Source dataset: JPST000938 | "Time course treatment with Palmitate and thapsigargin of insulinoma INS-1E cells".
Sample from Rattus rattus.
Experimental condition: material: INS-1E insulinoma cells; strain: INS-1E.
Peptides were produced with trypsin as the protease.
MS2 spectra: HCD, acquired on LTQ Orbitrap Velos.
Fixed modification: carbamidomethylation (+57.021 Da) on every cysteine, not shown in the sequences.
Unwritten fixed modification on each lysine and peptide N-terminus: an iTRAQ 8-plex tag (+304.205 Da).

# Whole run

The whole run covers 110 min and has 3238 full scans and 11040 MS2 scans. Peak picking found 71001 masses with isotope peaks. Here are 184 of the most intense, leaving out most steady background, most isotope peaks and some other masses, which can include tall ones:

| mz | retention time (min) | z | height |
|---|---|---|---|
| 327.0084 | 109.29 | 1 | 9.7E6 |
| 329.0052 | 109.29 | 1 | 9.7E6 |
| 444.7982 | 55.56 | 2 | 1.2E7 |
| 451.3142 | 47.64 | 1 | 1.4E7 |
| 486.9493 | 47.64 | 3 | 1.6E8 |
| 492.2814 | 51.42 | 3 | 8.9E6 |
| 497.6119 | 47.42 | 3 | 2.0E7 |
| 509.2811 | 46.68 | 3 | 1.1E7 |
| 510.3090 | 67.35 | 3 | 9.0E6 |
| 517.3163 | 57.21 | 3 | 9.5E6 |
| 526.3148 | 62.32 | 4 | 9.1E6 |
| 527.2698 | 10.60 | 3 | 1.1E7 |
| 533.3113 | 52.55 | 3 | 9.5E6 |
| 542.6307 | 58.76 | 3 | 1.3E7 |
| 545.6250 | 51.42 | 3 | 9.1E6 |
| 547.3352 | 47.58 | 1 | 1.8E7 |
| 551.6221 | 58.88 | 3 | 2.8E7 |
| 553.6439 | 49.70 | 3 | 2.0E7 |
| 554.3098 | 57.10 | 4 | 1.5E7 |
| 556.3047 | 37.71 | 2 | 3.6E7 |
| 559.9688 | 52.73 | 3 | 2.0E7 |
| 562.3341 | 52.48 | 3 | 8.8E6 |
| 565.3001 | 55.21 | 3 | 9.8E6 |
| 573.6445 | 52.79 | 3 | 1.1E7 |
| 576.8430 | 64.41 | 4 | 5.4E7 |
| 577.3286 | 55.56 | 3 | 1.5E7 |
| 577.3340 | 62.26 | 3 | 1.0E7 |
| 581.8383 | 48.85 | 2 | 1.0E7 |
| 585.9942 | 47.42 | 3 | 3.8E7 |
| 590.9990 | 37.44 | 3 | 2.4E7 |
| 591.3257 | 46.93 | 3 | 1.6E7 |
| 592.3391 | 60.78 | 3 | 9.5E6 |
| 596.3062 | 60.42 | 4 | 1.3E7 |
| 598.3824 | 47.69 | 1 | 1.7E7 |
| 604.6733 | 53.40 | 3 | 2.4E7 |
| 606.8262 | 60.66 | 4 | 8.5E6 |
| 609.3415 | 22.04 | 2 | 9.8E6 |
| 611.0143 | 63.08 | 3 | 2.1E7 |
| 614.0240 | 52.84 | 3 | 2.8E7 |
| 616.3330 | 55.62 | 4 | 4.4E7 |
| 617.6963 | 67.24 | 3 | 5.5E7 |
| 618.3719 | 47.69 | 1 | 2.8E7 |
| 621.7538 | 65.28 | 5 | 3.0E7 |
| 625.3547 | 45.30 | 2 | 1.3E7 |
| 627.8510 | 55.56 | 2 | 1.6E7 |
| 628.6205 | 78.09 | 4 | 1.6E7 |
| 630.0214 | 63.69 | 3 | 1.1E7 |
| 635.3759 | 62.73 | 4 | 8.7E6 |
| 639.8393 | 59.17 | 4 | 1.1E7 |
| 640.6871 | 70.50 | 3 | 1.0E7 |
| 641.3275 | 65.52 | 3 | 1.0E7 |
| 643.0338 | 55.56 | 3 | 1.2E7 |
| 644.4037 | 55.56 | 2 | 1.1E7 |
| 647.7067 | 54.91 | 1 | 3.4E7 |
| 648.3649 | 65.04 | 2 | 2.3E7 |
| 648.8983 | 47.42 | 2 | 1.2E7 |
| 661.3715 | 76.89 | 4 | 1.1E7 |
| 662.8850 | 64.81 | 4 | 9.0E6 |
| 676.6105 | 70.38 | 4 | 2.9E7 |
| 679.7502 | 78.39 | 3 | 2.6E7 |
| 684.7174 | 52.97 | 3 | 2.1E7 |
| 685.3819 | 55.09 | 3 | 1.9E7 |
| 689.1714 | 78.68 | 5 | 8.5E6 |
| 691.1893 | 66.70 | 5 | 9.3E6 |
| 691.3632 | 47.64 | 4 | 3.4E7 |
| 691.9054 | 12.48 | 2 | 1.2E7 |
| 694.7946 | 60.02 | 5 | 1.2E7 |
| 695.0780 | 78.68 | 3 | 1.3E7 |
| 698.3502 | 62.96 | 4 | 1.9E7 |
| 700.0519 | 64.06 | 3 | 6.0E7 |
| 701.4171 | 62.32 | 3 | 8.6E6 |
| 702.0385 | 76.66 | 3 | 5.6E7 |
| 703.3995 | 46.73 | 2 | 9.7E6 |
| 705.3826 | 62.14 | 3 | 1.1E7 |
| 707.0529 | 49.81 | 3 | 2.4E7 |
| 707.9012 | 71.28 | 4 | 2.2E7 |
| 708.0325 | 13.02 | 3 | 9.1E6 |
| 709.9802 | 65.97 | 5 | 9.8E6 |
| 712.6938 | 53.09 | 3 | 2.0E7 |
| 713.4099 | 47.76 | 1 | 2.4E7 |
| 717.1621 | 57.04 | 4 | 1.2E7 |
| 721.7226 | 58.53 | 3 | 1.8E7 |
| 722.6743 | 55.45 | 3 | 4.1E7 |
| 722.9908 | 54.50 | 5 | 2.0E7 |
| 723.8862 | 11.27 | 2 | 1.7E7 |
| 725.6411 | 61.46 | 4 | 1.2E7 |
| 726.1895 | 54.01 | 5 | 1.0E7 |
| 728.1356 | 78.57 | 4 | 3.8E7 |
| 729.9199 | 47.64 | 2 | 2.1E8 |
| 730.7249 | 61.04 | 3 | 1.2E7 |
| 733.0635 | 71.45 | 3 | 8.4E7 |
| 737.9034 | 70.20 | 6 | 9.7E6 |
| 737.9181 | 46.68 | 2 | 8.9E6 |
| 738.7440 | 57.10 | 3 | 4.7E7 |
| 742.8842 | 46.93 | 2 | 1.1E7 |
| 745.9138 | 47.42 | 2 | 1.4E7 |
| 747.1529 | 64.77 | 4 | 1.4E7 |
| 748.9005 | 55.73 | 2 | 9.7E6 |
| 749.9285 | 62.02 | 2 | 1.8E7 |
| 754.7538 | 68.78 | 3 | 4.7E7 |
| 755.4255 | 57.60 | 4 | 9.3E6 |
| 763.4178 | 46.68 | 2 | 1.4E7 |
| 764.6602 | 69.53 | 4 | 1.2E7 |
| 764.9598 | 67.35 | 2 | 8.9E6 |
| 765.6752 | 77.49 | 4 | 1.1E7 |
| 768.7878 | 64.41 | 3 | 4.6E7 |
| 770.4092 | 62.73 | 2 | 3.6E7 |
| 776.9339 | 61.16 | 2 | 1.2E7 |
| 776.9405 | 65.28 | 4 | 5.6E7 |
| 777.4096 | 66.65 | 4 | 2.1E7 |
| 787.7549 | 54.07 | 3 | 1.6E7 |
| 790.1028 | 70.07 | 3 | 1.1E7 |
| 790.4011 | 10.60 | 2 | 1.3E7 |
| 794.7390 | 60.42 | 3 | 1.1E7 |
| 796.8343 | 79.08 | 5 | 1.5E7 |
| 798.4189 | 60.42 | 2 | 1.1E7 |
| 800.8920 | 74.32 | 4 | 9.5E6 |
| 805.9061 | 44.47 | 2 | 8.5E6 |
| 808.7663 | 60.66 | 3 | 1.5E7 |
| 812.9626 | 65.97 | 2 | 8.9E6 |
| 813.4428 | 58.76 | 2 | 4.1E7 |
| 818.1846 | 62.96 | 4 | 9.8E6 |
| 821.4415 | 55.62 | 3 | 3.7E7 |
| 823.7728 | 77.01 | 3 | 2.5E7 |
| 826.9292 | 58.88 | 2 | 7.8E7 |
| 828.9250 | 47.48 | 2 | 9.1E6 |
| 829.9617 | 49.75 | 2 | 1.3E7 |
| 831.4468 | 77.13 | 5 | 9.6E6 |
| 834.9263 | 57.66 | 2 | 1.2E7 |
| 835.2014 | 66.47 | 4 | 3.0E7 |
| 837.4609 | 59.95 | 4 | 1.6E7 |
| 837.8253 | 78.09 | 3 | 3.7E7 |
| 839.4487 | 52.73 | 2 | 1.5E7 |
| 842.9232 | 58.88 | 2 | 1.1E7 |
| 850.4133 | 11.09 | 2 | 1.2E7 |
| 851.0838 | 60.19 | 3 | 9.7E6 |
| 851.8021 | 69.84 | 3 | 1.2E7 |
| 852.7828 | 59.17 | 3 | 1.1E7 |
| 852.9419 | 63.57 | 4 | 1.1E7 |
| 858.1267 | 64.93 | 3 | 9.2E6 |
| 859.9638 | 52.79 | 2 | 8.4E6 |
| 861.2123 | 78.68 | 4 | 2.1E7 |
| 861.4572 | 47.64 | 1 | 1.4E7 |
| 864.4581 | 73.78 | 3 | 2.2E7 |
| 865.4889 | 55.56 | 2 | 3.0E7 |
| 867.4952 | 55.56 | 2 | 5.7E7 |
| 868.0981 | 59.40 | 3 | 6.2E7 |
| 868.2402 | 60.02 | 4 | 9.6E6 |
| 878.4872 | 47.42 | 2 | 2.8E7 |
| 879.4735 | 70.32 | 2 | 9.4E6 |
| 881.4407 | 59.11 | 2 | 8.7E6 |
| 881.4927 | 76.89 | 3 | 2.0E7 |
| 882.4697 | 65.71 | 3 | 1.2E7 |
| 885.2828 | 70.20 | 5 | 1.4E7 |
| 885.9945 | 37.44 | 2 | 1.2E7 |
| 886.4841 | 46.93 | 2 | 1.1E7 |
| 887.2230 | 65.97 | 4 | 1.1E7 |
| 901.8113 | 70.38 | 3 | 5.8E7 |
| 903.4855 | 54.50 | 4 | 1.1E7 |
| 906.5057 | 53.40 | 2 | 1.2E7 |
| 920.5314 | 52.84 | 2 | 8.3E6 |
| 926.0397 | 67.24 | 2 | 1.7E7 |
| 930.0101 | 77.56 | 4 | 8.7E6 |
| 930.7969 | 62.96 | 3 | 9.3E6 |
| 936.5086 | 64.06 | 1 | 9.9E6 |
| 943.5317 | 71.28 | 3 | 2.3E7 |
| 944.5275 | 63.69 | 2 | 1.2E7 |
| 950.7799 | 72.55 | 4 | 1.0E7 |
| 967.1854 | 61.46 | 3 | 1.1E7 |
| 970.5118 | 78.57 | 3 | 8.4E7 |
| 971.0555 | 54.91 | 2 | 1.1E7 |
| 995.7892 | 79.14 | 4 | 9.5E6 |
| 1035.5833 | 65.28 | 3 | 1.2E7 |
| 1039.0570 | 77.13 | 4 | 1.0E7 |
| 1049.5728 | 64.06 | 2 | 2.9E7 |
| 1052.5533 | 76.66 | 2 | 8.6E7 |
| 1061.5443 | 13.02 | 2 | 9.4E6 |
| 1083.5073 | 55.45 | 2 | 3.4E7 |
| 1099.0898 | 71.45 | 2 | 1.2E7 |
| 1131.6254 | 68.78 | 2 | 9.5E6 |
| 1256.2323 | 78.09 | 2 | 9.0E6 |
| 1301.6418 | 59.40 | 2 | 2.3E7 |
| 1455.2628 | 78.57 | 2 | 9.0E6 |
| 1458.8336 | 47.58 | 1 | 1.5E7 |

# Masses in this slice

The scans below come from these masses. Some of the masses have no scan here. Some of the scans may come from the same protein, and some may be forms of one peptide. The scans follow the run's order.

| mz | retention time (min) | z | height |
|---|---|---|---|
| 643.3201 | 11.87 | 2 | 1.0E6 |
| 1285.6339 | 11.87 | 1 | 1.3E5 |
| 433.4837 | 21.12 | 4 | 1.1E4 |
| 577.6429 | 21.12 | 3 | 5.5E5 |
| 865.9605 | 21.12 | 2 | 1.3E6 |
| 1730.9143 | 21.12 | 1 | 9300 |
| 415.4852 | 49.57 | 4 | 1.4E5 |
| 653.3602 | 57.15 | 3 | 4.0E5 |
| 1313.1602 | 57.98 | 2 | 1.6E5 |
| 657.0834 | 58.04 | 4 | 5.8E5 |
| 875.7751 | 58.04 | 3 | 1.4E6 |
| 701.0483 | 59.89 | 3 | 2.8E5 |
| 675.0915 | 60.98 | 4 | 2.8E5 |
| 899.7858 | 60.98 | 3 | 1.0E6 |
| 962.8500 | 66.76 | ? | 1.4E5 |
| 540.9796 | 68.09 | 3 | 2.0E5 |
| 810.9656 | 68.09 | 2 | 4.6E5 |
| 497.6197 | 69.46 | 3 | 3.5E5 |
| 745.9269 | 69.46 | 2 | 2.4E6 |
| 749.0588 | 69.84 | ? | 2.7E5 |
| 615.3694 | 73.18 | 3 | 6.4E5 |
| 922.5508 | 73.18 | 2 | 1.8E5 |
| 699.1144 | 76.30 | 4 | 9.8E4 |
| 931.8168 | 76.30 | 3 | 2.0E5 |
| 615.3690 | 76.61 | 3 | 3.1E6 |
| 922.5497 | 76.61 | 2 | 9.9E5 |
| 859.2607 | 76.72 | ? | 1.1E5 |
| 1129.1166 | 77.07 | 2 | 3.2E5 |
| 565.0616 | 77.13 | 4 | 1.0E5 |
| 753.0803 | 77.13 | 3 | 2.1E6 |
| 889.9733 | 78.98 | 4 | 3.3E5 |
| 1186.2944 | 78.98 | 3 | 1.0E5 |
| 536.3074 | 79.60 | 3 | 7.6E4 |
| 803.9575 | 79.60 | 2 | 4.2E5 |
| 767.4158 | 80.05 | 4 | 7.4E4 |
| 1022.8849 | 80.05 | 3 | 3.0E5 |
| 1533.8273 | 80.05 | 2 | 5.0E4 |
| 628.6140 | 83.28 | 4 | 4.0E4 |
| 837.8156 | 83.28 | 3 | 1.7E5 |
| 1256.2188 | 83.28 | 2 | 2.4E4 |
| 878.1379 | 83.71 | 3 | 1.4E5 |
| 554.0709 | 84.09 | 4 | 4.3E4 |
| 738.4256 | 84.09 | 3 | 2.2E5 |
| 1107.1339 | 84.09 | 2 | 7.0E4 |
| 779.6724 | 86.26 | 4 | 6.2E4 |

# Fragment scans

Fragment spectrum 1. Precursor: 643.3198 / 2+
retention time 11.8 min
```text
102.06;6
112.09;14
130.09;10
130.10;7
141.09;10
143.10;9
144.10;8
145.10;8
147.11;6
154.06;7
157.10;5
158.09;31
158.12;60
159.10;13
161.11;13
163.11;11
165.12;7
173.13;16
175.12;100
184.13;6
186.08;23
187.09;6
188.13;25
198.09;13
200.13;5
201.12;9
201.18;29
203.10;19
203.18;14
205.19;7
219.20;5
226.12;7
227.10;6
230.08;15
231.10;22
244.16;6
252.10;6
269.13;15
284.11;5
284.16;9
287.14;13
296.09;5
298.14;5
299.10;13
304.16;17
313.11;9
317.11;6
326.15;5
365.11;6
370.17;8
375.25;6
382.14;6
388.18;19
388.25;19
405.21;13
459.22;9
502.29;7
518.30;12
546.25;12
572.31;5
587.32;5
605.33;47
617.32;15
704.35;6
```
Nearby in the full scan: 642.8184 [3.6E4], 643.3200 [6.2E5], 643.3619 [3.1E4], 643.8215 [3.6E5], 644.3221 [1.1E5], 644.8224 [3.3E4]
Assignments:
175.12	y1 +R
304.16	y2 +E
405.21	y3 +T
518.30	y4 +L
605.33	y5 +S
158.09	y1-NH3
287.14	y2-NH3
388.18	y3-NH3
587.32	y5-H2O
502.29	b2-CH4SO
617.32	b3-CH4SO
704.35	b4-CH4SO
299.10	internal-NDS-H2O
317.11	internal-NDS
102.06	Imm-E
112.09	Imm-R-NH3
Best hit: M(ox)NDSLTER
Assignment confidence: near certain, 99%

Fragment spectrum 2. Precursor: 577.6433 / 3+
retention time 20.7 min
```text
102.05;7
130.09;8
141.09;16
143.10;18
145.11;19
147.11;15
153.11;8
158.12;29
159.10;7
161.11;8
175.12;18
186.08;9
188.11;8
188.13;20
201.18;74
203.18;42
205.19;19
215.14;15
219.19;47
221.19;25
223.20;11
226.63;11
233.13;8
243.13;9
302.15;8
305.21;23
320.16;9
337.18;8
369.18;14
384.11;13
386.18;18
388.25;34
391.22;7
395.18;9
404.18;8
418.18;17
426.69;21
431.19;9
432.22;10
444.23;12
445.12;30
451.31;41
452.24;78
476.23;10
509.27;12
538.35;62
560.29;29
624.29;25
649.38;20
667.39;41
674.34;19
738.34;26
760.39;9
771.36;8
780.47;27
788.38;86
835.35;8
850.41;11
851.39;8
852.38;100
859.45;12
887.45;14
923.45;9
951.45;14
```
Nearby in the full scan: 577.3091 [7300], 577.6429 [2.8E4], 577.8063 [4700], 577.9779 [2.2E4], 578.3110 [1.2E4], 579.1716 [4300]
Assignments:
451.31	y1 +K
538.35	y2 +S
667.39	y3 +E
780.47	y4 +I
452.24	b1 +M(ox)
509.27	b2 +G
624.29	b3 +D
738.34	b4 +N
852.38	b5 +N
951.45	b6 +V
649.38	y3-H2O
560.29	b3-CH4SO
674.34	b4-CH4SO
788.38	b5-CH4SO
835.35	b5-NH3
887.45	b6-CH4SO
923.45	a6
102.05	Imm-E
305.21	cleaved tag
Best hit: M(ox)GDNNVIESK
Assignment confidence: near certain, 99%

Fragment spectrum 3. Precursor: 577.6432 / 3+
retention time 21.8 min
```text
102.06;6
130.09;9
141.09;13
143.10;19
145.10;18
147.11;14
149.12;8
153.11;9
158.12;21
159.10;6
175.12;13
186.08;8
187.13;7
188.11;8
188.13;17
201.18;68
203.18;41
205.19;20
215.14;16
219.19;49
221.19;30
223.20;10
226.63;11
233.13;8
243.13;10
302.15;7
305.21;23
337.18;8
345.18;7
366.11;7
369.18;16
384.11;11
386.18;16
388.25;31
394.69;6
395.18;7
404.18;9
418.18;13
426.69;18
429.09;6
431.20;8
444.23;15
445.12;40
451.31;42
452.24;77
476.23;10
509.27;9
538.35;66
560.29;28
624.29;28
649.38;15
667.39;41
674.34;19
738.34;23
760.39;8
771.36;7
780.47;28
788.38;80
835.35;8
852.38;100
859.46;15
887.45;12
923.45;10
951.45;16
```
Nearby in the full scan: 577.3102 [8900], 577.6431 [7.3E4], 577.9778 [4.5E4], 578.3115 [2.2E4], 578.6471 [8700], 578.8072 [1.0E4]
The same precursor as scan 2. Recurring here: scan 2's b3, b4, b5, b6, y1, y2, y3 and y4.
Assignments:
451.31	y1 +K
538.35	y2 +S
667.39	y3 +E
780.47	y4 +I
452.24	b1 +M(ox)
509.27	b2 +G
624.29	b3 +D
738.34	b4 +N
852.38	b5 +N
951.45	b6 +V
649.38	y3-H2O
560.29	b3-CH4SO
674.34	b4-CH4SO
788.38	b5-CH4SO
835.35	b5-NH3
887.45	b6-CH4SO
923.45	a6
102.06	Imm-E
305.21	cleaved tag
Best hit: M(ox)GDNNVIESK
Assignment confidence: near certain, 99%

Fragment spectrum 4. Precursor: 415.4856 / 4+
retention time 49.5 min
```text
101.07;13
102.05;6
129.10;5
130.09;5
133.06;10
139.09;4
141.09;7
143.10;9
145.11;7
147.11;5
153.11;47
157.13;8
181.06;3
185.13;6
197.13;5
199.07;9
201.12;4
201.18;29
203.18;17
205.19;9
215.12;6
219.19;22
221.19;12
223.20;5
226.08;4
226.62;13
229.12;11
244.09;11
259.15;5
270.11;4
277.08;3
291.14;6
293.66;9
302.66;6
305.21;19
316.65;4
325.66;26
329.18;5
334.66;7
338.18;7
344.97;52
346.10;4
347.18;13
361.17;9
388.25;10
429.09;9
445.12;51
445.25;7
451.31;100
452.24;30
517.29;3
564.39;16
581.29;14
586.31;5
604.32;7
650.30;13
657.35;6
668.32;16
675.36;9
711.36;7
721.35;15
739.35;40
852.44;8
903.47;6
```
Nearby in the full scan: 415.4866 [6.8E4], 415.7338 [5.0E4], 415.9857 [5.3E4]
Assignments:
451.31	y1 +K
564.39	y2 +L
452.24	b1 +M(ox)
581.29	b2 +E
668.32	b3 +S
739.35	b4 +A
852.44	b5 +L
517.29	b2-CH4SO
604.32	b3-CH4SO
650.30	b3-H2O
675.36	b4-CH4SO
721.35	b4-H2O
903.47	b6-CH4SO
711.36	a4
101.07	Imm-Q
102.05	Imm-E
305.21	cleaved tag
Best hit: M(ox)ESALDQLK
Assignment confidence: near certain, 99%

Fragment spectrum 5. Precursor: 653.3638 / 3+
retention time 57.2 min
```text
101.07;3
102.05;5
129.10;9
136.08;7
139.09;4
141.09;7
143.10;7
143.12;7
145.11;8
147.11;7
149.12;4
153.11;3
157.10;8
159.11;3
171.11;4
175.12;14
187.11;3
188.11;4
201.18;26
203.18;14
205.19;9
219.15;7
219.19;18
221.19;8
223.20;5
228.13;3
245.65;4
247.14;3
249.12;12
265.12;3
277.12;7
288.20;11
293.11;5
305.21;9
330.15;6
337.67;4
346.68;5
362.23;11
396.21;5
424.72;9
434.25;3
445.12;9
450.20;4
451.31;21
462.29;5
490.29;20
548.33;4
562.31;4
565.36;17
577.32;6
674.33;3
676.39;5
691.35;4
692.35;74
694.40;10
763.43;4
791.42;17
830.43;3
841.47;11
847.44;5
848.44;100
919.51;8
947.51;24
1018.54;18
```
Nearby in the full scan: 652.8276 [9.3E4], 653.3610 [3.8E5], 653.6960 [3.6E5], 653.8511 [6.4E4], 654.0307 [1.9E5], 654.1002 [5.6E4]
Assignments:
451.31	y1 +K
565.36	y2 +N
694.40	y3 +E
841.47	y4 +F
362.23	b1 +G
490.29	b2 +Q
577.32	b3 +S
692.35	b4 +D
791.42	b5 +V
848.44	b6 +G
947.51	b7 +V
1018.54	b8 +A
548.33	y2-NH3
676.39	y3-H2O
674.33	b4-H2O
830.43	b6-H2O
462.29	a2
763.43	a5
919.51	a7
129.10	internal-VG-CO
143.12	internal-VA-CO
157.10	internal-VG
171.11	internal-VA
219.15	internal-VF-CO
228.13	internal-GVA
247.14	internal-VF
249.12	internal-FE-CO
277.12	internal-FE
101.07	Imm-Q
102.05	Imm-E
305.21	cleaved tag
Best hit: GQSDVGVAVFENK
Assignment confidence: near certain, 99%

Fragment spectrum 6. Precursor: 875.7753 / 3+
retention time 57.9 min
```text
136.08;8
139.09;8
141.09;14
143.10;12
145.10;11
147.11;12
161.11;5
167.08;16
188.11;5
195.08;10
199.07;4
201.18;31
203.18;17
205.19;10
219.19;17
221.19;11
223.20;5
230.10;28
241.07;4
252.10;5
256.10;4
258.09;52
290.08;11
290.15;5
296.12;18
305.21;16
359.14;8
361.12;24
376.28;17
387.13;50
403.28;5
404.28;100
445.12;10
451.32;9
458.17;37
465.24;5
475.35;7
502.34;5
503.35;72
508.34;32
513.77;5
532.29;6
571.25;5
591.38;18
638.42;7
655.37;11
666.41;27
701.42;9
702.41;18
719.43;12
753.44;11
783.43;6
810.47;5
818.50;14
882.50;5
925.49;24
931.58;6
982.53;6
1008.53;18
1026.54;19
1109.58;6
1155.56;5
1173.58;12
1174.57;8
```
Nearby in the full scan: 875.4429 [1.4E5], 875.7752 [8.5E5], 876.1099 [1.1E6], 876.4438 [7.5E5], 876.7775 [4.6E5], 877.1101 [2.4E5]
Assignments:
451.32	y1 +K
508.34	y2 +G
655.37	y3 +M(ox)
783.43	y4 +Q
882.50	y5 +V
404.28	b1 +V
503.35	b2 +V
666.41	b3 +Y
753.44	b4 +S
810.47	b5 +G
925.49	b6 +D
1026.54	b7 +T
1173.58	b8 +M(ox)
591.38	y3-CH4SO
719.43	y4-CH4SO
818.50	y5-CH4SO
931.58	y6-CH4SO
1008.53	b7-H2O
1109.58	b8-CH4SO
1155.56	b8-H2O
376.28	a1
475.35	a2
638.42	a3
230.10	internal-PC-CO
258.09	internal-PC
290.08	internal-CE
361.12	internal-CEA
387.13	internal-PCE
458.17	internal-PCEA
571.25	internal-PCEAL
136.08	Imm-Y
305.21	cleaved tag
1174.57	b8 M+1
Best hit: VVYSGDTM(ox)PCEALVQM(ox)GK
Assignment confidence: near certain, 99%

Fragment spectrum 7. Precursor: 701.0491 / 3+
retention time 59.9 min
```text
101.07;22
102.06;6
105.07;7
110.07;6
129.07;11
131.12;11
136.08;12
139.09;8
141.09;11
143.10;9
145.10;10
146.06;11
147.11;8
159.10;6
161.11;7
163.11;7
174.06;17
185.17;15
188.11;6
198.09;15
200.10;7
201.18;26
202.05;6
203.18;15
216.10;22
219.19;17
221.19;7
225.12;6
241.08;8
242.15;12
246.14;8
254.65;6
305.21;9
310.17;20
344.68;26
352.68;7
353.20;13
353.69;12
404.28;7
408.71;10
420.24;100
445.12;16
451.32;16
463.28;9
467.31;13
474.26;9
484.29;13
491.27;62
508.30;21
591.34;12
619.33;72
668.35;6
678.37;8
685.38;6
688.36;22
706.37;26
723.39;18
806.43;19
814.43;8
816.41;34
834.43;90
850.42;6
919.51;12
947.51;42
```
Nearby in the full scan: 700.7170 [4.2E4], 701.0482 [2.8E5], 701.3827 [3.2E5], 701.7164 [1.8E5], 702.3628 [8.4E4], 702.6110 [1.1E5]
Assignments: no ion series assigned
Best hit: unidentified

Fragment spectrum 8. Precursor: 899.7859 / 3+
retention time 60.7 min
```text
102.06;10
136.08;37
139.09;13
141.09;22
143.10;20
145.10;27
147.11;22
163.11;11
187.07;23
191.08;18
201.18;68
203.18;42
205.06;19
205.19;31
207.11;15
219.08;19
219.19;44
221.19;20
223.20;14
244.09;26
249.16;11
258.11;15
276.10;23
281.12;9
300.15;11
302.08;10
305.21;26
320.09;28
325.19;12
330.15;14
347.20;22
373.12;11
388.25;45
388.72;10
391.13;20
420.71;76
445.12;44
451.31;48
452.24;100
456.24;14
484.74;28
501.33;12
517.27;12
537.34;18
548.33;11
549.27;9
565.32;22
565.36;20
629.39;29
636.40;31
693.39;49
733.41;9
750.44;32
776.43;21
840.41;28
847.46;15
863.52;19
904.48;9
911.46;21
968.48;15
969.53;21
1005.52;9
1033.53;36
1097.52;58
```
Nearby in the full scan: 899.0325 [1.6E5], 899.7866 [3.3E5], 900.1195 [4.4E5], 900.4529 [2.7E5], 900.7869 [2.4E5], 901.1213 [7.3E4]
Assignments:
451.31	y1 +K
565.36	y2 +N
636.40	y3 +A
750.44	y4 +N
863.52	y5 +L
911.46	b5
968.48	b6 +G
1097.52	b7 +E
548.33	y2-NH3
733.41	y4-NH3
244.09	internal-ADG
258.11	internal-AGE
276.10	internal-GM(ox)A
300.15	internal-GEI
320.09	internal-DGM(ox)
391.13	internal-ADGM(ox)
102.06	Imm-E
136.08	Imm-Y
305.21	cleaved tag
Best hit: MIQM(diox)AGEIADGM(ox)AYLNANK
Assignment confidence: toss-up, 45%
Also possible: M(diox)IQMAGEIADGM(ox)AYLNANK [toss-up, 40%]
These differ only in where the modification sits.

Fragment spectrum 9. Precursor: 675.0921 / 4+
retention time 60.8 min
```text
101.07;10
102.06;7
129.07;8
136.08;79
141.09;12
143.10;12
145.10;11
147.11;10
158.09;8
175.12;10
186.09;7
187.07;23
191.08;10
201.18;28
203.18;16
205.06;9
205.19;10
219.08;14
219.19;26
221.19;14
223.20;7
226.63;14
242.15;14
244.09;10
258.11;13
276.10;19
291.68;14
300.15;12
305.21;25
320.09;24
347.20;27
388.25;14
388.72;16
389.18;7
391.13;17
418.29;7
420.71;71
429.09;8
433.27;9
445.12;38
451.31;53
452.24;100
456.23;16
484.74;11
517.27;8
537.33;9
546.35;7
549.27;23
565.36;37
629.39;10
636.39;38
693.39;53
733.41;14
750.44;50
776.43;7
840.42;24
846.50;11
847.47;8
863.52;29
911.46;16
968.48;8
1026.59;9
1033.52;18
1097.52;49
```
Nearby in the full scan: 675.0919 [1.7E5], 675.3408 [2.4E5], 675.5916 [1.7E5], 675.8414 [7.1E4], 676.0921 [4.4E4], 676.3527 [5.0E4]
Assignments:
451.31	y1 +K
636.39	y3 +AN
750.44	y4 +N
863.52	y5 +L
1026.59	y6 +Y
840.42	b4
911.46	b5 +A
968.48	b6 +G
1097.52	b7 +E
733.41	y4-NH3
846.50	y5-NH3
244.09	internal-ADG
258.11	internal-AGE
276.10	internal-GM(ox)A
300.15	internal-GEI
320.09	internal-DGM(ox)
391.13	internal-ADGM(ox)
101.07	Imm-Q
102.06	Imm-E
136.08	Imm-Y
305.21	cleaved tag
Best hit: M(diox)IQMAGEIADGM(ox)AYLNANK
Assignment confidence: toss-up, 60%
Also possible: MIQM(diox)AGEIADGM(ox)AYLNANK [long shot, 30%]
These differ only in where the modification sits.

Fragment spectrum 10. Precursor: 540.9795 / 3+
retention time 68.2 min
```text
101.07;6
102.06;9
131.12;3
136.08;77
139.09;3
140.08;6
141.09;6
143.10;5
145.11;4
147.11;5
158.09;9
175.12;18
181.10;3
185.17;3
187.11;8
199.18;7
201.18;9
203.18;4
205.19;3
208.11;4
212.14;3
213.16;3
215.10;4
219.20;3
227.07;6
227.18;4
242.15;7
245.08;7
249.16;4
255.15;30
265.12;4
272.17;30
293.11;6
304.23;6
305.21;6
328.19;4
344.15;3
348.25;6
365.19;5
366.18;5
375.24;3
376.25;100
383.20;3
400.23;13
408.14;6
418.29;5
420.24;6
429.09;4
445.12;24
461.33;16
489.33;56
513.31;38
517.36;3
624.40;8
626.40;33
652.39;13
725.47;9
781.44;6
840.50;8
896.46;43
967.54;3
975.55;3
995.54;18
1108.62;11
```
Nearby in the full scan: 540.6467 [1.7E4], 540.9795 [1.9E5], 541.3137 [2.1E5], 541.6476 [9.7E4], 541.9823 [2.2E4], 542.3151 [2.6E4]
Assignments:
175.12	y1 +R
272.17	y2 +P
400.23	y3 +Q
513.31	y4 +L
626.40	y5 +I
725.47	y6 +V
840.50	y7 +D
376.25	b1 +A
489.33	b2 +L
652.39	b3 +Y
781.44	b4 +E
896.46	b5 +D
995.54	b6 +V
1108.62	b7 +I
158.09	y1-NH3
255.15	y2-NH3
348.25	a1
461.33	a2
624.40	a3
967.54	a6
185.17	internal-VI-CO
187.11	internal-DV-CO
199.18	internal-IL-CO
213.16	internal-VI
215.10	internal-DV
227.07	internal-ED-H2O
227.18	internal-IL
242.15	internal-LQ
245.08	internal-ED
265.12	internal-YE-CO
293.11	internal-YE
328.19	internal-DVI
344.15	internal-EDV
408.14	internal-YED
101.07	Imm-Q
102.06	Imm-E
136.08	Imm-Y
305.21	cleaved tag
Best hit: ALYEDVILQPR
Assignment confidence: near certain, 99%

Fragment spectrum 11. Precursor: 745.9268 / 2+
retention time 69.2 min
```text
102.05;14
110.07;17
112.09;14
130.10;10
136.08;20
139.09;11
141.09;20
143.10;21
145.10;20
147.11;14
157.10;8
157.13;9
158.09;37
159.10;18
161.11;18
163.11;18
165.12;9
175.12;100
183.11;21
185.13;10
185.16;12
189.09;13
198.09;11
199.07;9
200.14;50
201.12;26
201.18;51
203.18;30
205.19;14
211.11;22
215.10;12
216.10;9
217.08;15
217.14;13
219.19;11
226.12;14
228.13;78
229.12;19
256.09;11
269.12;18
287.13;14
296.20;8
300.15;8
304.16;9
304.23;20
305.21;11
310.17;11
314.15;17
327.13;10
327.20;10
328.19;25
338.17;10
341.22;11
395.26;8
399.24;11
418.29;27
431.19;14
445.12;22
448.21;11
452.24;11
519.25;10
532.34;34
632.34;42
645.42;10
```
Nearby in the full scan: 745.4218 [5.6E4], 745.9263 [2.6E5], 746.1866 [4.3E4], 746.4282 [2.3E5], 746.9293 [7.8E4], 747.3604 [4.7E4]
Assignments:
175.12	y1 +R
304.16	y2 +E
448.21	y4 +GS
519.25	y5 +A
632.34	y6 +L
418.29	b1 +L
532.34	b2 +N
645.42	b3 +L
158.09	y1-NH3
287.13	y2-NH3
431.19	y4-NH3
198.09	internal-AGS-H2O
216.10	internal-AGS
300.15	internal-DLA
327.20	internal-NLV
328.19	internal-LVD
102.05	Imm-E
112.09	Imm-R-NH3
305.21	cleaved tag
Best hit: LNLVDLAGSER
Assignment confidence: very likely, 85%
Also possible: INLVDLAGSER [long shot, 10%]
Mass alone cannot separate the I and L versions.

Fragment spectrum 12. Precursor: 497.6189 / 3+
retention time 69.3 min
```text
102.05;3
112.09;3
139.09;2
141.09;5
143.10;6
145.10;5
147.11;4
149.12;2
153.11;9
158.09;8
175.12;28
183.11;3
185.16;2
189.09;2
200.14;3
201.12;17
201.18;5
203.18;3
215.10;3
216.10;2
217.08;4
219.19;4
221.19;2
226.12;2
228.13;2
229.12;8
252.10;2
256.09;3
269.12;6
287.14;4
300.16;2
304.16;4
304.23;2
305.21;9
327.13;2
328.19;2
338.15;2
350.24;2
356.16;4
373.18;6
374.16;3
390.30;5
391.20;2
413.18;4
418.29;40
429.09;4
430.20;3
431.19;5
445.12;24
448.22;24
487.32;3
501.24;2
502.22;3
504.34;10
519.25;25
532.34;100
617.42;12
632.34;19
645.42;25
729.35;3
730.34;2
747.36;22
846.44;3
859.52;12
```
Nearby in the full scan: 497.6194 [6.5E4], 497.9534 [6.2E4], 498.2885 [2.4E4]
Same neutral mass as scan 11, in a different charge state and at about the same time. Recurring here: that scan's b1, b2, b3, y1, y2, y4, y5 and y6.
Assignments:
175.12	y1 +R
304.16	y2 +E
391.20	y3 +S
448.22	y4 +G
519.25	y5 +A
632.34	y6 +L
747.36	y7 +D
846.44	y8 +V
418.29	b1 +L
532.34	b2 +N
645.42	b3 +L
859.52	b5 +VD
158.09	y1-NH3
287.14	y2-NH3
373.18	y3-H2O
374.16	y3-NH3
430.20	y4-H2O
431.19	y4-NH3
216.10	y4-NH3^2
501.24	y5-H2O
502.22	y5-NH3
729.35	y7-H2O
730.34	y7-NH3
390.30	a1
504.34	a2
617.42	a3
189.09	internal-SE-CO
200.14	internal-NL-CO
201.12	internal-DL-CO
215.10	internal-VD
217.08	internal-SE
228.13	internal-NL
229.12	internal-DL
300.16	internal-DLA
328.19	internal-LVD
102.05	Imm-E
112.09	Imm-R-NH3
305.21	cleaved tag
Best hit: LNLVDLAGSER
Assignment confidence: very likely, 85%
Also possible: INLVDLAGSER [long shot, 10%]
Mass alone cannot separate the I and L versions.

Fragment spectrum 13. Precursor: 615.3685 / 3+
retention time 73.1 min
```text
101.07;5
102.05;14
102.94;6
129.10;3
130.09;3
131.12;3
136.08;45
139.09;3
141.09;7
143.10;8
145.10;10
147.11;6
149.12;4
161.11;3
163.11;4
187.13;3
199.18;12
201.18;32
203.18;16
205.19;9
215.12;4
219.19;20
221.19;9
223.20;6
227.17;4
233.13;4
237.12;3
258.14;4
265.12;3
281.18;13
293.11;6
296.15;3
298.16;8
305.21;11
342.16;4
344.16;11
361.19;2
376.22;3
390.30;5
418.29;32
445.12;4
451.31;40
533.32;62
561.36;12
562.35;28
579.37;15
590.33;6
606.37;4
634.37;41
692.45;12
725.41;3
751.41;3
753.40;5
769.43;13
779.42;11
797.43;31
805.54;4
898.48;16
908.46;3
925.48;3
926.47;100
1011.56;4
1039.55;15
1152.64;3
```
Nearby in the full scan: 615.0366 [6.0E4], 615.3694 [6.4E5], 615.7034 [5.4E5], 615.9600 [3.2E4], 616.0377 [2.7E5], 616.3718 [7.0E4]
Assignments:
451.31	y1 +K
579.37	y2 +Q
692.45	y3 +I
805.54	y4 +L
418.29	b1 +L
533.32	b2 +D
634.37	b3 +T
797.43	b4 +Y
926.47	b5 +E
1039.55	b6 +I
1152.64	b7 +L
561.36	y2-H2O
562.35	y2-NH3
779.42	b4-H2O
908.46	b5-H2O
390.30	a1
606.37	a3
769.43	a4
898.48	a5
1011.56	a6
199.18	internal-IL-CO
227.17	internal-IL
237.12	internal-TY-CO
265.12	internal-TY
293.11	internal-YE
101.07	Imm-Q
102.05	Imm-E
136.08	Imm-Y
305.21	cleaved tag
Best hit: LDTYEILIQK
Assignment confidence: near certain, 99%

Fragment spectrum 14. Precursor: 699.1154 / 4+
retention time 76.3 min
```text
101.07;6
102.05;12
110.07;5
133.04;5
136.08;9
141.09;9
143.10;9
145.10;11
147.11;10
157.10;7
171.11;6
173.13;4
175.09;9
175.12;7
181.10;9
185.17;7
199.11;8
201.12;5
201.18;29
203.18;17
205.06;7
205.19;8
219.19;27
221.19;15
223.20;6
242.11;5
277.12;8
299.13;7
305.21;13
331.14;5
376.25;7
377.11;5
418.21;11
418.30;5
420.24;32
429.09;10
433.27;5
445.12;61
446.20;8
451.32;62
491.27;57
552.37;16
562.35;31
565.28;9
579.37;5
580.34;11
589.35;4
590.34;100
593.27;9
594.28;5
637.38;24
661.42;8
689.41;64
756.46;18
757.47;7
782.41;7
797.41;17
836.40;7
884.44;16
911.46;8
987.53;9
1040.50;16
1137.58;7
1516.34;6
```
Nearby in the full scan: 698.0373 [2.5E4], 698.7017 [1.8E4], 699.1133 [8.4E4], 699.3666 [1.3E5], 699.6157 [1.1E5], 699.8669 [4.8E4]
Assignments:
451.32	y1 +K
637.38	y3 +GE
797.41	y4 +C
884.44	y5 +S
420.24	b1 +D
491.27	b2 +A
590.34	b3 +V
689.41	b4 +V
987.53	b8
1137.58	y8-CH4SO
562.35	a3
661.42	a4
171.11	internal-AV
173.13	internal-LS-CO
181.10	internal-PT-H2O
199.11	internal-PT
201.12	internal-LS
205.06	internal-GM(ox)
242.11	internal-PSG
299.13	internal-PSGG
446.20	internal-PSGGF
593.27	internal-PSGGFF
102.05	Imm-E
133.04	Imm-C(cam)
305.21	cleaved tag
Best hit: DAVVPSGGFFPTIGM(ox)LSCGEK
Assignment confidence: very likely, 90%

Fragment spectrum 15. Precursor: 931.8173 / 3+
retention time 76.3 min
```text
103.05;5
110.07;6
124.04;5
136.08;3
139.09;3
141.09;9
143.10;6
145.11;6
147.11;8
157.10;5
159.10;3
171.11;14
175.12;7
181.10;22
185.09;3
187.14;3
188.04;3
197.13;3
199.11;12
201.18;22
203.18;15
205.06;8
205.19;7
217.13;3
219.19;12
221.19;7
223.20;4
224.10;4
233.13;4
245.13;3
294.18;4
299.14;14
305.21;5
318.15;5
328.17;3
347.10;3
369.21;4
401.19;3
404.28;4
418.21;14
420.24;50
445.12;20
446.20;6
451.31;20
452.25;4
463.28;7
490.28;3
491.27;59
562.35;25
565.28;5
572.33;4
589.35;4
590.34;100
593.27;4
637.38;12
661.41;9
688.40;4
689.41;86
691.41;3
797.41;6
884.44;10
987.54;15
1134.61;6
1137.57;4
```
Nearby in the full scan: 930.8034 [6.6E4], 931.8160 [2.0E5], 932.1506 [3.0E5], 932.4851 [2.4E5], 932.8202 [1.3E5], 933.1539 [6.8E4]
The same neutral mass as scan 14, in a different charge state and at about the same time. Shared peaks include that scan's b2, b3, b4, b8, y1, y3, y4 and y5.
Assignments:
451.31	y1 +K
637.38	y3 +GE
797.41	y4 +C
884.44	y5 +S
420.24	b1 +D
491.27	b2 +A
590.34	b3 +V
689.41	b4 +V
987.54	b8
1134.61	b9 +F
1137.57	y8-CH4SO
572.33	b3-H2O
463.28	a2
562.35	a3
661.41	a4
157.10	internal-PS-CO
171.11	internal-AV
181.10	internal-PT-H2O
185.09	internal-PS
197.13	internal-VP
199.11	internal-PT
205.06	internal-GM(ox)
217.13	internal-FP-CO
245.13	internal-FP
299.14	internal-PSGG
318.15	internal-IGM(ox)
347.10	internal-CGE
369.21	internal-PTIG
446.20	internal-PSGGF
593.27	internal-PSGGFF
305.21	cleaved tag
Best hit: DAVVPSGGFFPTIGM(ox)LSCGEK
Assignment confidence: near certain, 99%

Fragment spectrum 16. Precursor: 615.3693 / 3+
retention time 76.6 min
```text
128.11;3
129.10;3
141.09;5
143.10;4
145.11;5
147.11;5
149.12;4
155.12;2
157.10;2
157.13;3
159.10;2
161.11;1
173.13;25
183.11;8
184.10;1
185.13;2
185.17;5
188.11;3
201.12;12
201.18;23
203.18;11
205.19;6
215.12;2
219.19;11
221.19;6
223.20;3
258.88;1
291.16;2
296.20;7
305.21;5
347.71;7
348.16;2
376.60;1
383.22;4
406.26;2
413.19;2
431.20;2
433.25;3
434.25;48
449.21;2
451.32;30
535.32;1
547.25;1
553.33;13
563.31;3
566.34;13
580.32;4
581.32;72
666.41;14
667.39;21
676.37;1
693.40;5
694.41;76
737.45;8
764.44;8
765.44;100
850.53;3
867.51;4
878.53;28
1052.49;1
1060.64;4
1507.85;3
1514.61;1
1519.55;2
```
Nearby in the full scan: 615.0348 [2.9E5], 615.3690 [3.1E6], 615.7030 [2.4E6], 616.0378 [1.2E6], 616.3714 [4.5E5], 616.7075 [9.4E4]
Assignments:
451.32	y1 +K
566.34	y2 +D
667.39	y3 +T
867.51	y5 +TV
434.25	b1 +E
581.32	b2 +F
694.41	b3 +L
765.44	b4 +A
878.53	b5 +L
563.31	b2-H2O
1060.64	b7-H2O
406.26	a1
553.33	a2
666.41	a3
737.45	a4
850.53	a5
157.13	internal-LA-CO
173.13	internal-VT-CO
183.11	internal-VT-H2O
185.13	internal-LA
201.12	internal-VT
305.21	cleaved tag
Best hit: EFLALVTVTDK
Assignment confidence: near certain, 99%

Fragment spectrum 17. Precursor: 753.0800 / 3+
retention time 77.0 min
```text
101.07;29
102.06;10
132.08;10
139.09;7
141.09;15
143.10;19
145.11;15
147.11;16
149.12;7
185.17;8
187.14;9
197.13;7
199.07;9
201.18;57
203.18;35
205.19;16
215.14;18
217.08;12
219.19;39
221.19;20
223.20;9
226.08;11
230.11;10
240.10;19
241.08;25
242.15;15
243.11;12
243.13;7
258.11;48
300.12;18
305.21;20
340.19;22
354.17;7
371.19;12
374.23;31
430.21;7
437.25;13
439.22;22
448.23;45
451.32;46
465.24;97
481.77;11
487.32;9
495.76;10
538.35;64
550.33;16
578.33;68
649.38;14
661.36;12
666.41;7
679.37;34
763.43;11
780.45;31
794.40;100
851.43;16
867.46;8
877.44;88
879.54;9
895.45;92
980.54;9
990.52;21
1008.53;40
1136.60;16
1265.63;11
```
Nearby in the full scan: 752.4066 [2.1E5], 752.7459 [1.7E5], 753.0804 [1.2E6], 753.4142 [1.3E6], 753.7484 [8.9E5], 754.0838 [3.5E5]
Assignments:
451.32	y1 +K
538.35	y2 +S
666.41	y3 +Q
780.45	y4 +N
465.24	b1 +C
578.33	b2 +I
679.37	b3 +T
794.40	b4 +D
895.45	b5 +T
1008.53	b6 +L
1136.60	b7 +Q
1265.63	b8 +E
649.38	y3-NH3
763.43	y4-NH3
661.36	b3-H2O
877.44	b5-H2O
990.52	b6-H2O
437.25	a1
550.33	a2
867.46	a5
980.54	a6
187.14	internal-IT-CO
197.13	internal-IT-H2O
199.07	internal-TD-H2O
215.14	internal-IT
217.08	internal-TD
230.11	internal-QE-CO
240.10	internal-QE-H2O
242.15	internal-LQ
243.11	internal-NQ
243.13	internal-EL
258.11	internal-QE
371.19	internal-LQE
101.07	Imm-Q
102.06	Imm-E
305.21	cleaved tag
Best hit: CITDTLQELVNQSK
Assignment confidence: near certain, 99%

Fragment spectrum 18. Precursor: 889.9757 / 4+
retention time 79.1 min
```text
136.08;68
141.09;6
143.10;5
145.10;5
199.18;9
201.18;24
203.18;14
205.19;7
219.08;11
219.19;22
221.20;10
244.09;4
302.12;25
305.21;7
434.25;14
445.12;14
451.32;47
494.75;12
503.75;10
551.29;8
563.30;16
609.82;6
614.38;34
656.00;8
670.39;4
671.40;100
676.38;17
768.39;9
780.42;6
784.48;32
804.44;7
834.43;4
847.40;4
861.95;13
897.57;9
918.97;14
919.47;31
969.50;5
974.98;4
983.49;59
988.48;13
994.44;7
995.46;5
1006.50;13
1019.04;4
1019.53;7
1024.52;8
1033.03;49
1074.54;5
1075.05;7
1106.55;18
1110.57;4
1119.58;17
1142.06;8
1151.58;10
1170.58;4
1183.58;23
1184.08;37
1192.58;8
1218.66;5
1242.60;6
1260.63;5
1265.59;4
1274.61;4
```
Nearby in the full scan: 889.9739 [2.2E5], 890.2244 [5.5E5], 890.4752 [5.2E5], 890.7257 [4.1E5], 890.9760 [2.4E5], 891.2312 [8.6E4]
Assignments:
451.32	y1 +K
614.38	y2 +Y
671.40	y3 +G
784.48	y4 +L
897.57	y5 +L
434.25	b1 +E
563.30	b2 +E
676.38	b3 +I
804.44	b4 +Q
919.47	b5 +D
1006.50	b6 +S
1119.58	b7 +L
1218.66	b8 +V
780.42	b11^2 +GQR
861.95	b12^2 +Y
918.97	b13^2 +N
983.49	b14^2 +E
1033.03	b15^2 +V
1106.55	b16^2 +M(ox)
1142.06	b17^2 +A
1192.58	b18^2 +T
988.48	b6-H2O
974.98	b14-NH3^2
1024.52	b15-NH3^2
1183.58	b18-H2O^2
1184.08	b18-NH3^2
1265.59	b19-NH3^2
219.08	internal-M(ox)A
244.09	internal-QD
136.08	Imm-Y
305.21	cleaved tag
Best hit: EEIQDSLVGQRYNEVM(ox)ATYLLLGYK
Assignment confidence: near certain, 99%

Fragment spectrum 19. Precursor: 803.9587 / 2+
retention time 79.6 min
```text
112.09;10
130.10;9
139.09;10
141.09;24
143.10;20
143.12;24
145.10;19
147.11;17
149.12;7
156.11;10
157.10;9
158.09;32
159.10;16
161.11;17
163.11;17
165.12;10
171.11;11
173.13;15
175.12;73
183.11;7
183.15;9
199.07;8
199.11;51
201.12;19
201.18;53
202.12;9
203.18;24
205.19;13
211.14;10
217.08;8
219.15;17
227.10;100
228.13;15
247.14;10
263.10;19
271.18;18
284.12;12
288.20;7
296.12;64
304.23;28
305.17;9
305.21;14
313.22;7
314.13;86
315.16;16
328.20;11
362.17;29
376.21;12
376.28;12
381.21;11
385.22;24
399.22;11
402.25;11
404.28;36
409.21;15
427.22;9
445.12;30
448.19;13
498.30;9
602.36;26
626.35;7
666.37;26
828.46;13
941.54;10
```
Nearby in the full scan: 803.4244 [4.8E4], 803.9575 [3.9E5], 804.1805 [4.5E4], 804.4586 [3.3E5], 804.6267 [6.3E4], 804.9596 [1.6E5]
Assignments:
175.12	y1 +R
288.20	y2 +I
402.25	y4 +GG
602.36	y6 +SL
828.46	y8 +PE
941.54	y9 +L
404.28	b1 +V
666.37	b3 +FD
158.09	y1-NH3
271.18	y2-NH3
328.20	y3-NH3
385.22	y4-NH3
498.30	y5-NH3
376.28	a1
228.13	internal-LGG
296.12	internal-PES-H2O
314.13	internal-PES
315.16	internal-SLGG
427.22	internal-LPES
112.09	Imm-R-NH3
305.21	cleaved tag
Best hit: VFDLPESLGGIR
Assignment confidence: near certain, 99%

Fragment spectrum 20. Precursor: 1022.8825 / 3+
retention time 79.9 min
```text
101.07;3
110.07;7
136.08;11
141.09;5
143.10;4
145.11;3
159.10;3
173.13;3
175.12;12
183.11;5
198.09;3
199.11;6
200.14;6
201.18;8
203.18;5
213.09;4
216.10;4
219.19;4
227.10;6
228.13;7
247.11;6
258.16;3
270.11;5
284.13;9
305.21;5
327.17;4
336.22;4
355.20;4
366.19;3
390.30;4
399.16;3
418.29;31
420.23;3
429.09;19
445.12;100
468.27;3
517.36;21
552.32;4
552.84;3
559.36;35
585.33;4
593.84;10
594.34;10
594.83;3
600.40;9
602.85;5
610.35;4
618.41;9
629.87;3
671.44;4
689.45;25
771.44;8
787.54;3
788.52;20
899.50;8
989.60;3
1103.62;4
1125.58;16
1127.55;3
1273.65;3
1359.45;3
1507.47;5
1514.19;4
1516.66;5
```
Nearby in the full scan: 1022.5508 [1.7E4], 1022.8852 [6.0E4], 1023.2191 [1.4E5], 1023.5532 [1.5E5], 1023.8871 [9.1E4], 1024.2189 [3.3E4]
Assignments:
175.12	y1 +R
559.36	y5
771.44	y7 +PD
899.50	y9 +GA
1125.58	y11 +PE
418.29	b1 +L
517.36	b2 +V
618.41	b3 +T
689.45	b4 +A
788.52	b5 +V
989.60	b7 +SN
1103.62	b8 +N
258.16	y2-H2O
600.40	b3-H2O
671.44	b4-H2O
390.30	a1
198.09	internal-NT-H2O
199.11	internal-PE-CO
200.14	internal-VQ-CO
213.09	internal-PD
216.10	internal-NT
227.10	internal-PE
228.13	internal-VQ
270.11	internal-PDG
284.13	internal-PEG
101.07	Imm-Q
136.08	Imm-Y
305.21	cleaved tag
Best hit: LVTAVSNNTVQVYTFPEGAPDGILTR
Assignment confidence: very likely, 90%

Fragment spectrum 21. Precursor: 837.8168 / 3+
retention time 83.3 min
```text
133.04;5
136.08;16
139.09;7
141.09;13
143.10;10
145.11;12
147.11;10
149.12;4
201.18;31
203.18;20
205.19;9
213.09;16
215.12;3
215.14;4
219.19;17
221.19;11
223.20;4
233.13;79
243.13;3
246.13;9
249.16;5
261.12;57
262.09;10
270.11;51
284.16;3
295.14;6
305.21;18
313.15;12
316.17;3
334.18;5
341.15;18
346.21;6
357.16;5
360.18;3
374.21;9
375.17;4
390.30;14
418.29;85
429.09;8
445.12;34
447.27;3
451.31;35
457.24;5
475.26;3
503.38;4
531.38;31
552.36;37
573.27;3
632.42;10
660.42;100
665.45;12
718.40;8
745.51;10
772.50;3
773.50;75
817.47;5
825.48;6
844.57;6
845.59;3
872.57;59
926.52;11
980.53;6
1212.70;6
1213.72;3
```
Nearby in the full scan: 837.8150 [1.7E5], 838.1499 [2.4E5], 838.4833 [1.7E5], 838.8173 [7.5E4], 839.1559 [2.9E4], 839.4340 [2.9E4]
Assignments:
451.31	y1 +K
552.36	y2 +T
665.45	y3 +I
825.48	y4 +C
926.52	y5 +T
418.29	b1 +I
531.38	b2 +I
660.42	b3 +E
773.50	b4 +L
872.57	b5 +V
1212.70	b9
390.30	a1
503.38	a2
632.42	a3
745.51	a4
844.57	a5
213.09	internal-PD
215.14	internal-IT
233.13	internal-PY-CO
243.13	internal-IE
261.12	internal-PY
262.09	internal-TC
270.11	internal-PDG
341.15	internal-PDGA
357.16	internal-ITC-H2O
374.21	internal-PYI
375.17	internal-ITC
133.04	Imm-C(cam)
136.08	Imm-Y
305.21	cleaved tag
845.59	a5 M+1
1213.72	b9 M+1
Best hit: IIELVPDGAPYITCITK
Assignment confidence: near certain, 99%

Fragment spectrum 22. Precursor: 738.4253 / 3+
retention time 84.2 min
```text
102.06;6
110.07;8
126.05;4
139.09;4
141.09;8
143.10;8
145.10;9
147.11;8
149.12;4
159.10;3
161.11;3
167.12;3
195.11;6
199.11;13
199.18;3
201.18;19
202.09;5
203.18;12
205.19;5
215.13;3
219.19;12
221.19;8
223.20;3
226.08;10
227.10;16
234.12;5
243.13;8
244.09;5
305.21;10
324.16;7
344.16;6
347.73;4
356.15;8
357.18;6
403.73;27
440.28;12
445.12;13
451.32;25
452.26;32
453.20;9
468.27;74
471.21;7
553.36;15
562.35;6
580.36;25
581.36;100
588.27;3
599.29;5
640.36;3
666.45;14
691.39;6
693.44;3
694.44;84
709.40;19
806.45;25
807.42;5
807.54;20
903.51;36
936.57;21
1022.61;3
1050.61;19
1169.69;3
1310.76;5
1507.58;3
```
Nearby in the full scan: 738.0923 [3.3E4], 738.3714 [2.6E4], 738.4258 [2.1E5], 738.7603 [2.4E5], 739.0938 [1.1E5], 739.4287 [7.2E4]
Assignments:
451.32	y1 +K
580.36	y2 +E
709.40	y3 +E
806.45	y4 +P
403.73	y4^2
903.51	y5 +P
452.26	y5^2
468.27	b1 +Y
581.36	b2 +L
694.44	b3 +I
936.57	b5 +IE
1050.61	b6 +N
1310.76	b8 +FI
562.35	y2-H2O
691.39	y3-H2O
440.28	a1
553.36	a2
666.45	a3
1022.61	a6
167.12	internal-PP-CO
195.11	internal-PP
199.11	internal-PE-CO
215.13	internal-IE-CO
226.08	internal-EN-H2O
227.10	internal-PE
243.13	internal-IE
244.09	internal-EN
324.16	internal-PPE
356.15	internal-PEE
357.18	internal-IEN
453.20	internal-PPEE
102.06	Imm-E
305.21	cleaved tag
Best hit: YLIIENFIPPEEK
Assignment confidence: near certain, 99%

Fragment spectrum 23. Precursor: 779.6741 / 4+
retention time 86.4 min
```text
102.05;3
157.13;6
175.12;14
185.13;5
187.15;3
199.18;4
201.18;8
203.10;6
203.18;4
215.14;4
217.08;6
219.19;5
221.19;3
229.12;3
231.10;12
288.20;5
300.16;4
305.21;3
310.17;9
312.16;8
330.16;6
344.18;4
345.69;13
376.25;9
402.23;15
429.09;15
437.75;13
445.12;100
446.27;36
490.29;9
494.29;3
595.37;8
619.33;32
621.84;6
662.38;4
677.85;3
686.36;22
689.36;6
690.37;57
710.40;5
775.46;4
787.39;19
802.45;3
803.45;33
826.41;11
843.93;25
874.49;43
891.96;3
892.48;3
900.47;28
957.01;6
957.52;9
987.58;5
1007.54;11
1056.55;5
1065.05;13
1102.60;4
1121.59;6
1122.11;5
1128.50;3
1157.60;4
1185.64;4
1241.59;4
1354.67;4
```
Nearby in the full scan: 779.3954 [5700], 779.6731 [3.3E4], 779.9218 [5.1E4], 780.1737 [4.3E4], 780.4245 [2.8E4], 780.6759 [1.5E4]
Assignments:
175.12	y1 +R
446.27	y4 +VAT
689.36	y6 +QD
826.41	y7 +H
621.84	y10^2 +LFR
686.36	y11^2 +E
787.39	y13^2 +SD
843.93	y14^2 +I
900.47	y15^2 +L
957.01	y16^2 +L
1007.54	y17^2 +T
1065.05	y18^2 +D
1121.59	y19^2 +I
376.25	b1 +A
490.29	b2 +N
619.33	b3 +E
690.37	b4 +A
803.45	b5 +L
874.49	b6 +A
987.58	b7 +I
1102.60	b8 +D
1354.67	y11-NH3
677.85	y11-NH3^2
891.96	y15-NH3^2
1056.55	y18-NH3^2
1185.64	b9-H2O
662.38	a4
775.46	a5
157.13	internal-AL-CO
185.13	internal-AL
187.15	internal-TL-CO
215.14	internal-TL
217.08	internal-DT
229.12	internal-ID
300.16	internal-AID
312.16	internal-IDT-H2O
330.16	internal-IDT
102.05	Imm-E
305.21	cleaved tag
892.48	y15-NH3^2 M+1
957.52	y16^2 M+1
1122.11	y19^2 M+1
Best hit: ANEALAIDTLLISDELFRHQDVATR
Assignment confidence: near certain, 99%

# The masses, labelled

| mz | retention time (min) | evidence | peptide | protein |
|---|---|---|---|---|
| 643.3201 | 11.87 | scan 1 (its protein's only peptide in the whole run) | M(ox)NDSLTER | Tmem63a (rests on one peptide) |
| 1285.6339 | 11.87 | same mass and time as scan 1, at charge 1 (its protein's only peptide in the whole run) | M(ox)NDSLTER | Tmem63a (rests on one peptide) |
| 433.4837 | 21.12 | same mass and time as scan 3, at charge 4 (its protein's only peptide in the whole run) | M(ox)GDNNVIESK | Dctn6 (rests on one peptide) |
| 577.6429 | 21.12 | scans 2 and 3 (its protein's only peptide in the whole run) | M(ox)GDNNVIESK | Dctn6 (rests on one peptide) |
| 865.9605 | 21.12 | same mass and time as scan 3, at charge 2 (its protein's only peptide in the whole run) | M(ox)GDNNVIESK | Dctn6 (rests on one peptide) |
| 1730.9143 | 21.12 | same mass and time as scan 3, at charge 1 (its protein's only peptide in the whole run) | M(ox)GDNNVIESK | Dctn6 (rests on one peptide) |
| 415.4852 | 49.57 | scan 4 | M(ox)ESALDQLK | Taldo1 |
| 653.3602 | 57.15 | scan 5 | GQSDVGVAVFENK | Klhl13 |
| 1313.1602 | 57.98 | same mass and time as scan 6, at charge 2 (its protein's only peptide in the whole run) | VVYSGDTM(ox)PCEALVQM(ox)GK | Elac2 (rests on one peptide) |
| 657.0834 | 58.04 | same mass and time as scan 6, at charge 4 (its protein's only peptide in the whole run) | VVYSGDTM(ox)PCEALVQM(ox)GK | Elac2 (rests on one peptide) |
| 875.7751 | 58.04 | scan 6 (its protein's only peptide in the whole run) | VVYSGDTM(ox)PCEALVQM(ox)GK | Elac2 (rests on one peptide) |
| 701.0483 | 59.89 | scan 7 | unknown | - |
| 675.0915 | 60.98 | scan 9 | M(diox)IQMAGEIADGM(ox)AYLNANK (site uncertain) | Igf1r |
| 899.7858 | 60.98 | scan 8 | MIQM(diox)AGEIADGM(ox)AYLNANK (site uncertain) | Igf1r |
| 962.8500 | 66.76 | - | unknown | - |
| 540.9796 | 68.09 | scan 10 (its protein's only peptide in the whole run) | ALYEDVILQPR | Ep400 (rests on one peptide) |
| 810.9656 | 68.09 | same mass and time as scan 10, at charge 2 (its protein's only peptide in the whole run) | ALYEDVILQPR | Ep400 (rests on one peptide) |
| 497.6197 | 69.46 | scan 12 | LNLVDLAGSER | Kif3c (or a close relative) |
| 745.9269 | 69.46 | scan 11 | LNLVDLAGSER | Kif3c (or a close relative) |
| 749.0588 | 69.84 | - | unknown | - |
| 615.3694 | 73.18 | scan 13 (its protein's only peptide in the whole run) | LDTYEILIQK | Tfrc (rests on one peptide) |
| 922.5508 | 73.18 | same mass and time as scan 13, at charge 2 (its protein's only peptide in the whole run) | LDTYEILIQK | Tfrc (rests on one peptide) |
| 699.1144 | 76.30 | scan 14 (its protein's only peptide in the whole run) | DAVVPSGGFFPTIGM(ox)LSCGEK | Spryd3 (rests on one peptide) |
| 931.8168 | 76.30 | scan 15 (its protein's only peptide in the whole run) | DAVVPSGGFFPTIGM(ox)LSCGEK | Spryd3 (rests on one peptide) |
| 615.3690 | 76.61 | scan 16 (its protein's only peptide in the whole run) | EFLALVTVTDK | Pnma8b (rests on one peptide) |
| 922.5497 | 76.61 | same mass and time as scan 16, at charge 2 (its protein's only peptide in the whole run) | EFLALVTVTDK | Pnma8b (rests on one peptide) |
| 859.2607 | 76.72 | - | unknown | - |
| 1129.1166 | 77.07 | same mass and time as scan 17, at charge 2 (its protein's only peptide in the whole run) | CITDTLQELVNQSK | Nup155 (rests on one peptide) |
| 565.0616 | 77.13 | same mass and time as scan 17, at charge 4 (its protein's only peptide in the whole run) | CITDTLQELVNQSK | Nup155 (rests on one peptide) |
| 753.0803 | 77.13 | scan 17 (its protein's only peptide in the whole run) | CITDTLQELVNQSK | Nup155 (rests on one peptide) |
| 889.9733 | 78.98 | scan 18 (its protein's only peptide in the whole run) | EEIQDSLVGQRYNEVM(ox)ATYLLLGYK | Mark2 (rests on one peptide) |
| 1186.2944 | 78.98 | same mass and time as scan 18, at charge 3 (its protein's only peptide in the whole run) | EEIQDSLVGQRYNEVM(ox)ATYLLLGYK | Mark2 (rests on one peptide) |
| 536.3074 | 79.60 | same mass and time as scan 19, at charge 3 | VFDLPESLGGIR | Klhl13 |
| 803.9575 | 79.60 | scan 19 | VFDLPESLGGIR | Klhl13 |
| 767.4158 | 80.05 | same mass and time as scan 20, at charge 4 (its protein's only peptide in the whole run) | LVTAVSNNTVQVYTFPEGAPDGILTR | Wdhd1 (rests on one peptide) |
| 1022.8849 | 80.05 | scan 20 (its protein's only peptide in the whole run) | LVTAVSNNTVQVYTFPEGAPDGILTR | Wdhd1 (rests on one peptide) |
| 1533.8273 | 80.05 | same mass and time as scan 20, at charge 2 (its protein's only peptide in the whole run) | LVTAVSNNTVQVYTFPEGAPDGILTR | Wdhd1 (rests on one peptide) |
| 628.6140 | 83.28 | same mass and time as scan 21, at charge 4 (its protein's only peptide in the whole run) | IIELVPDGAPYITCITK | Atp1b3 (rests on one peptide) |
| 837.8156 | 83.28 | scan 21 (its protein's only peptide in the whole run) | IIELVPDGAPYITCITK | Atp1b3 (rests on one peptide) |
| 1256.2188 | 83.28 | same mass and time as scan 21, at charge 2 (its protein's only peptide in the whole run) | IIELVPDGAPYITCITK | Atp1b3 (rests on one peptide) |
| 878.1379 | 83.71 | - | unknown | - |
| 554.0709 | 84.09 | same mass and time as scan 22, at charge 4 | YLIIENFIPPEEK | Kif3c |
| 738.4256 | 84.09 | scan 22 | YLIIENFIPPEEK | Kif3c |
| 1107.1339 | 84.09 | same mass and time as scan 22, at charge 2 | YLIIENFIPPEEK | Kif3c |
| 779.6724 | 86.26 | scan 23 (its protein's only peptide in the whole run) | ANEALAIDTLLISDELFRHQDVATR | Pelo (rests on one peptide) |

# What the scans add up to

- Scans 5 and 19: 2 peptides of Kelch-like family member 13 (Klhl13, F1LM44, Rattus norvegicus). These scans cover residues 581-593 and 624-635 of its 660 residues.
- Scans 11, 12 and 22: 2 peptides of Kinesin-like protein KIF3C (Kif3c, O55165, Rattus norvegicus). These scans cover residues 242-252 and 633-645 of its 796 residues. 1 of the peptides could also come from a close relative.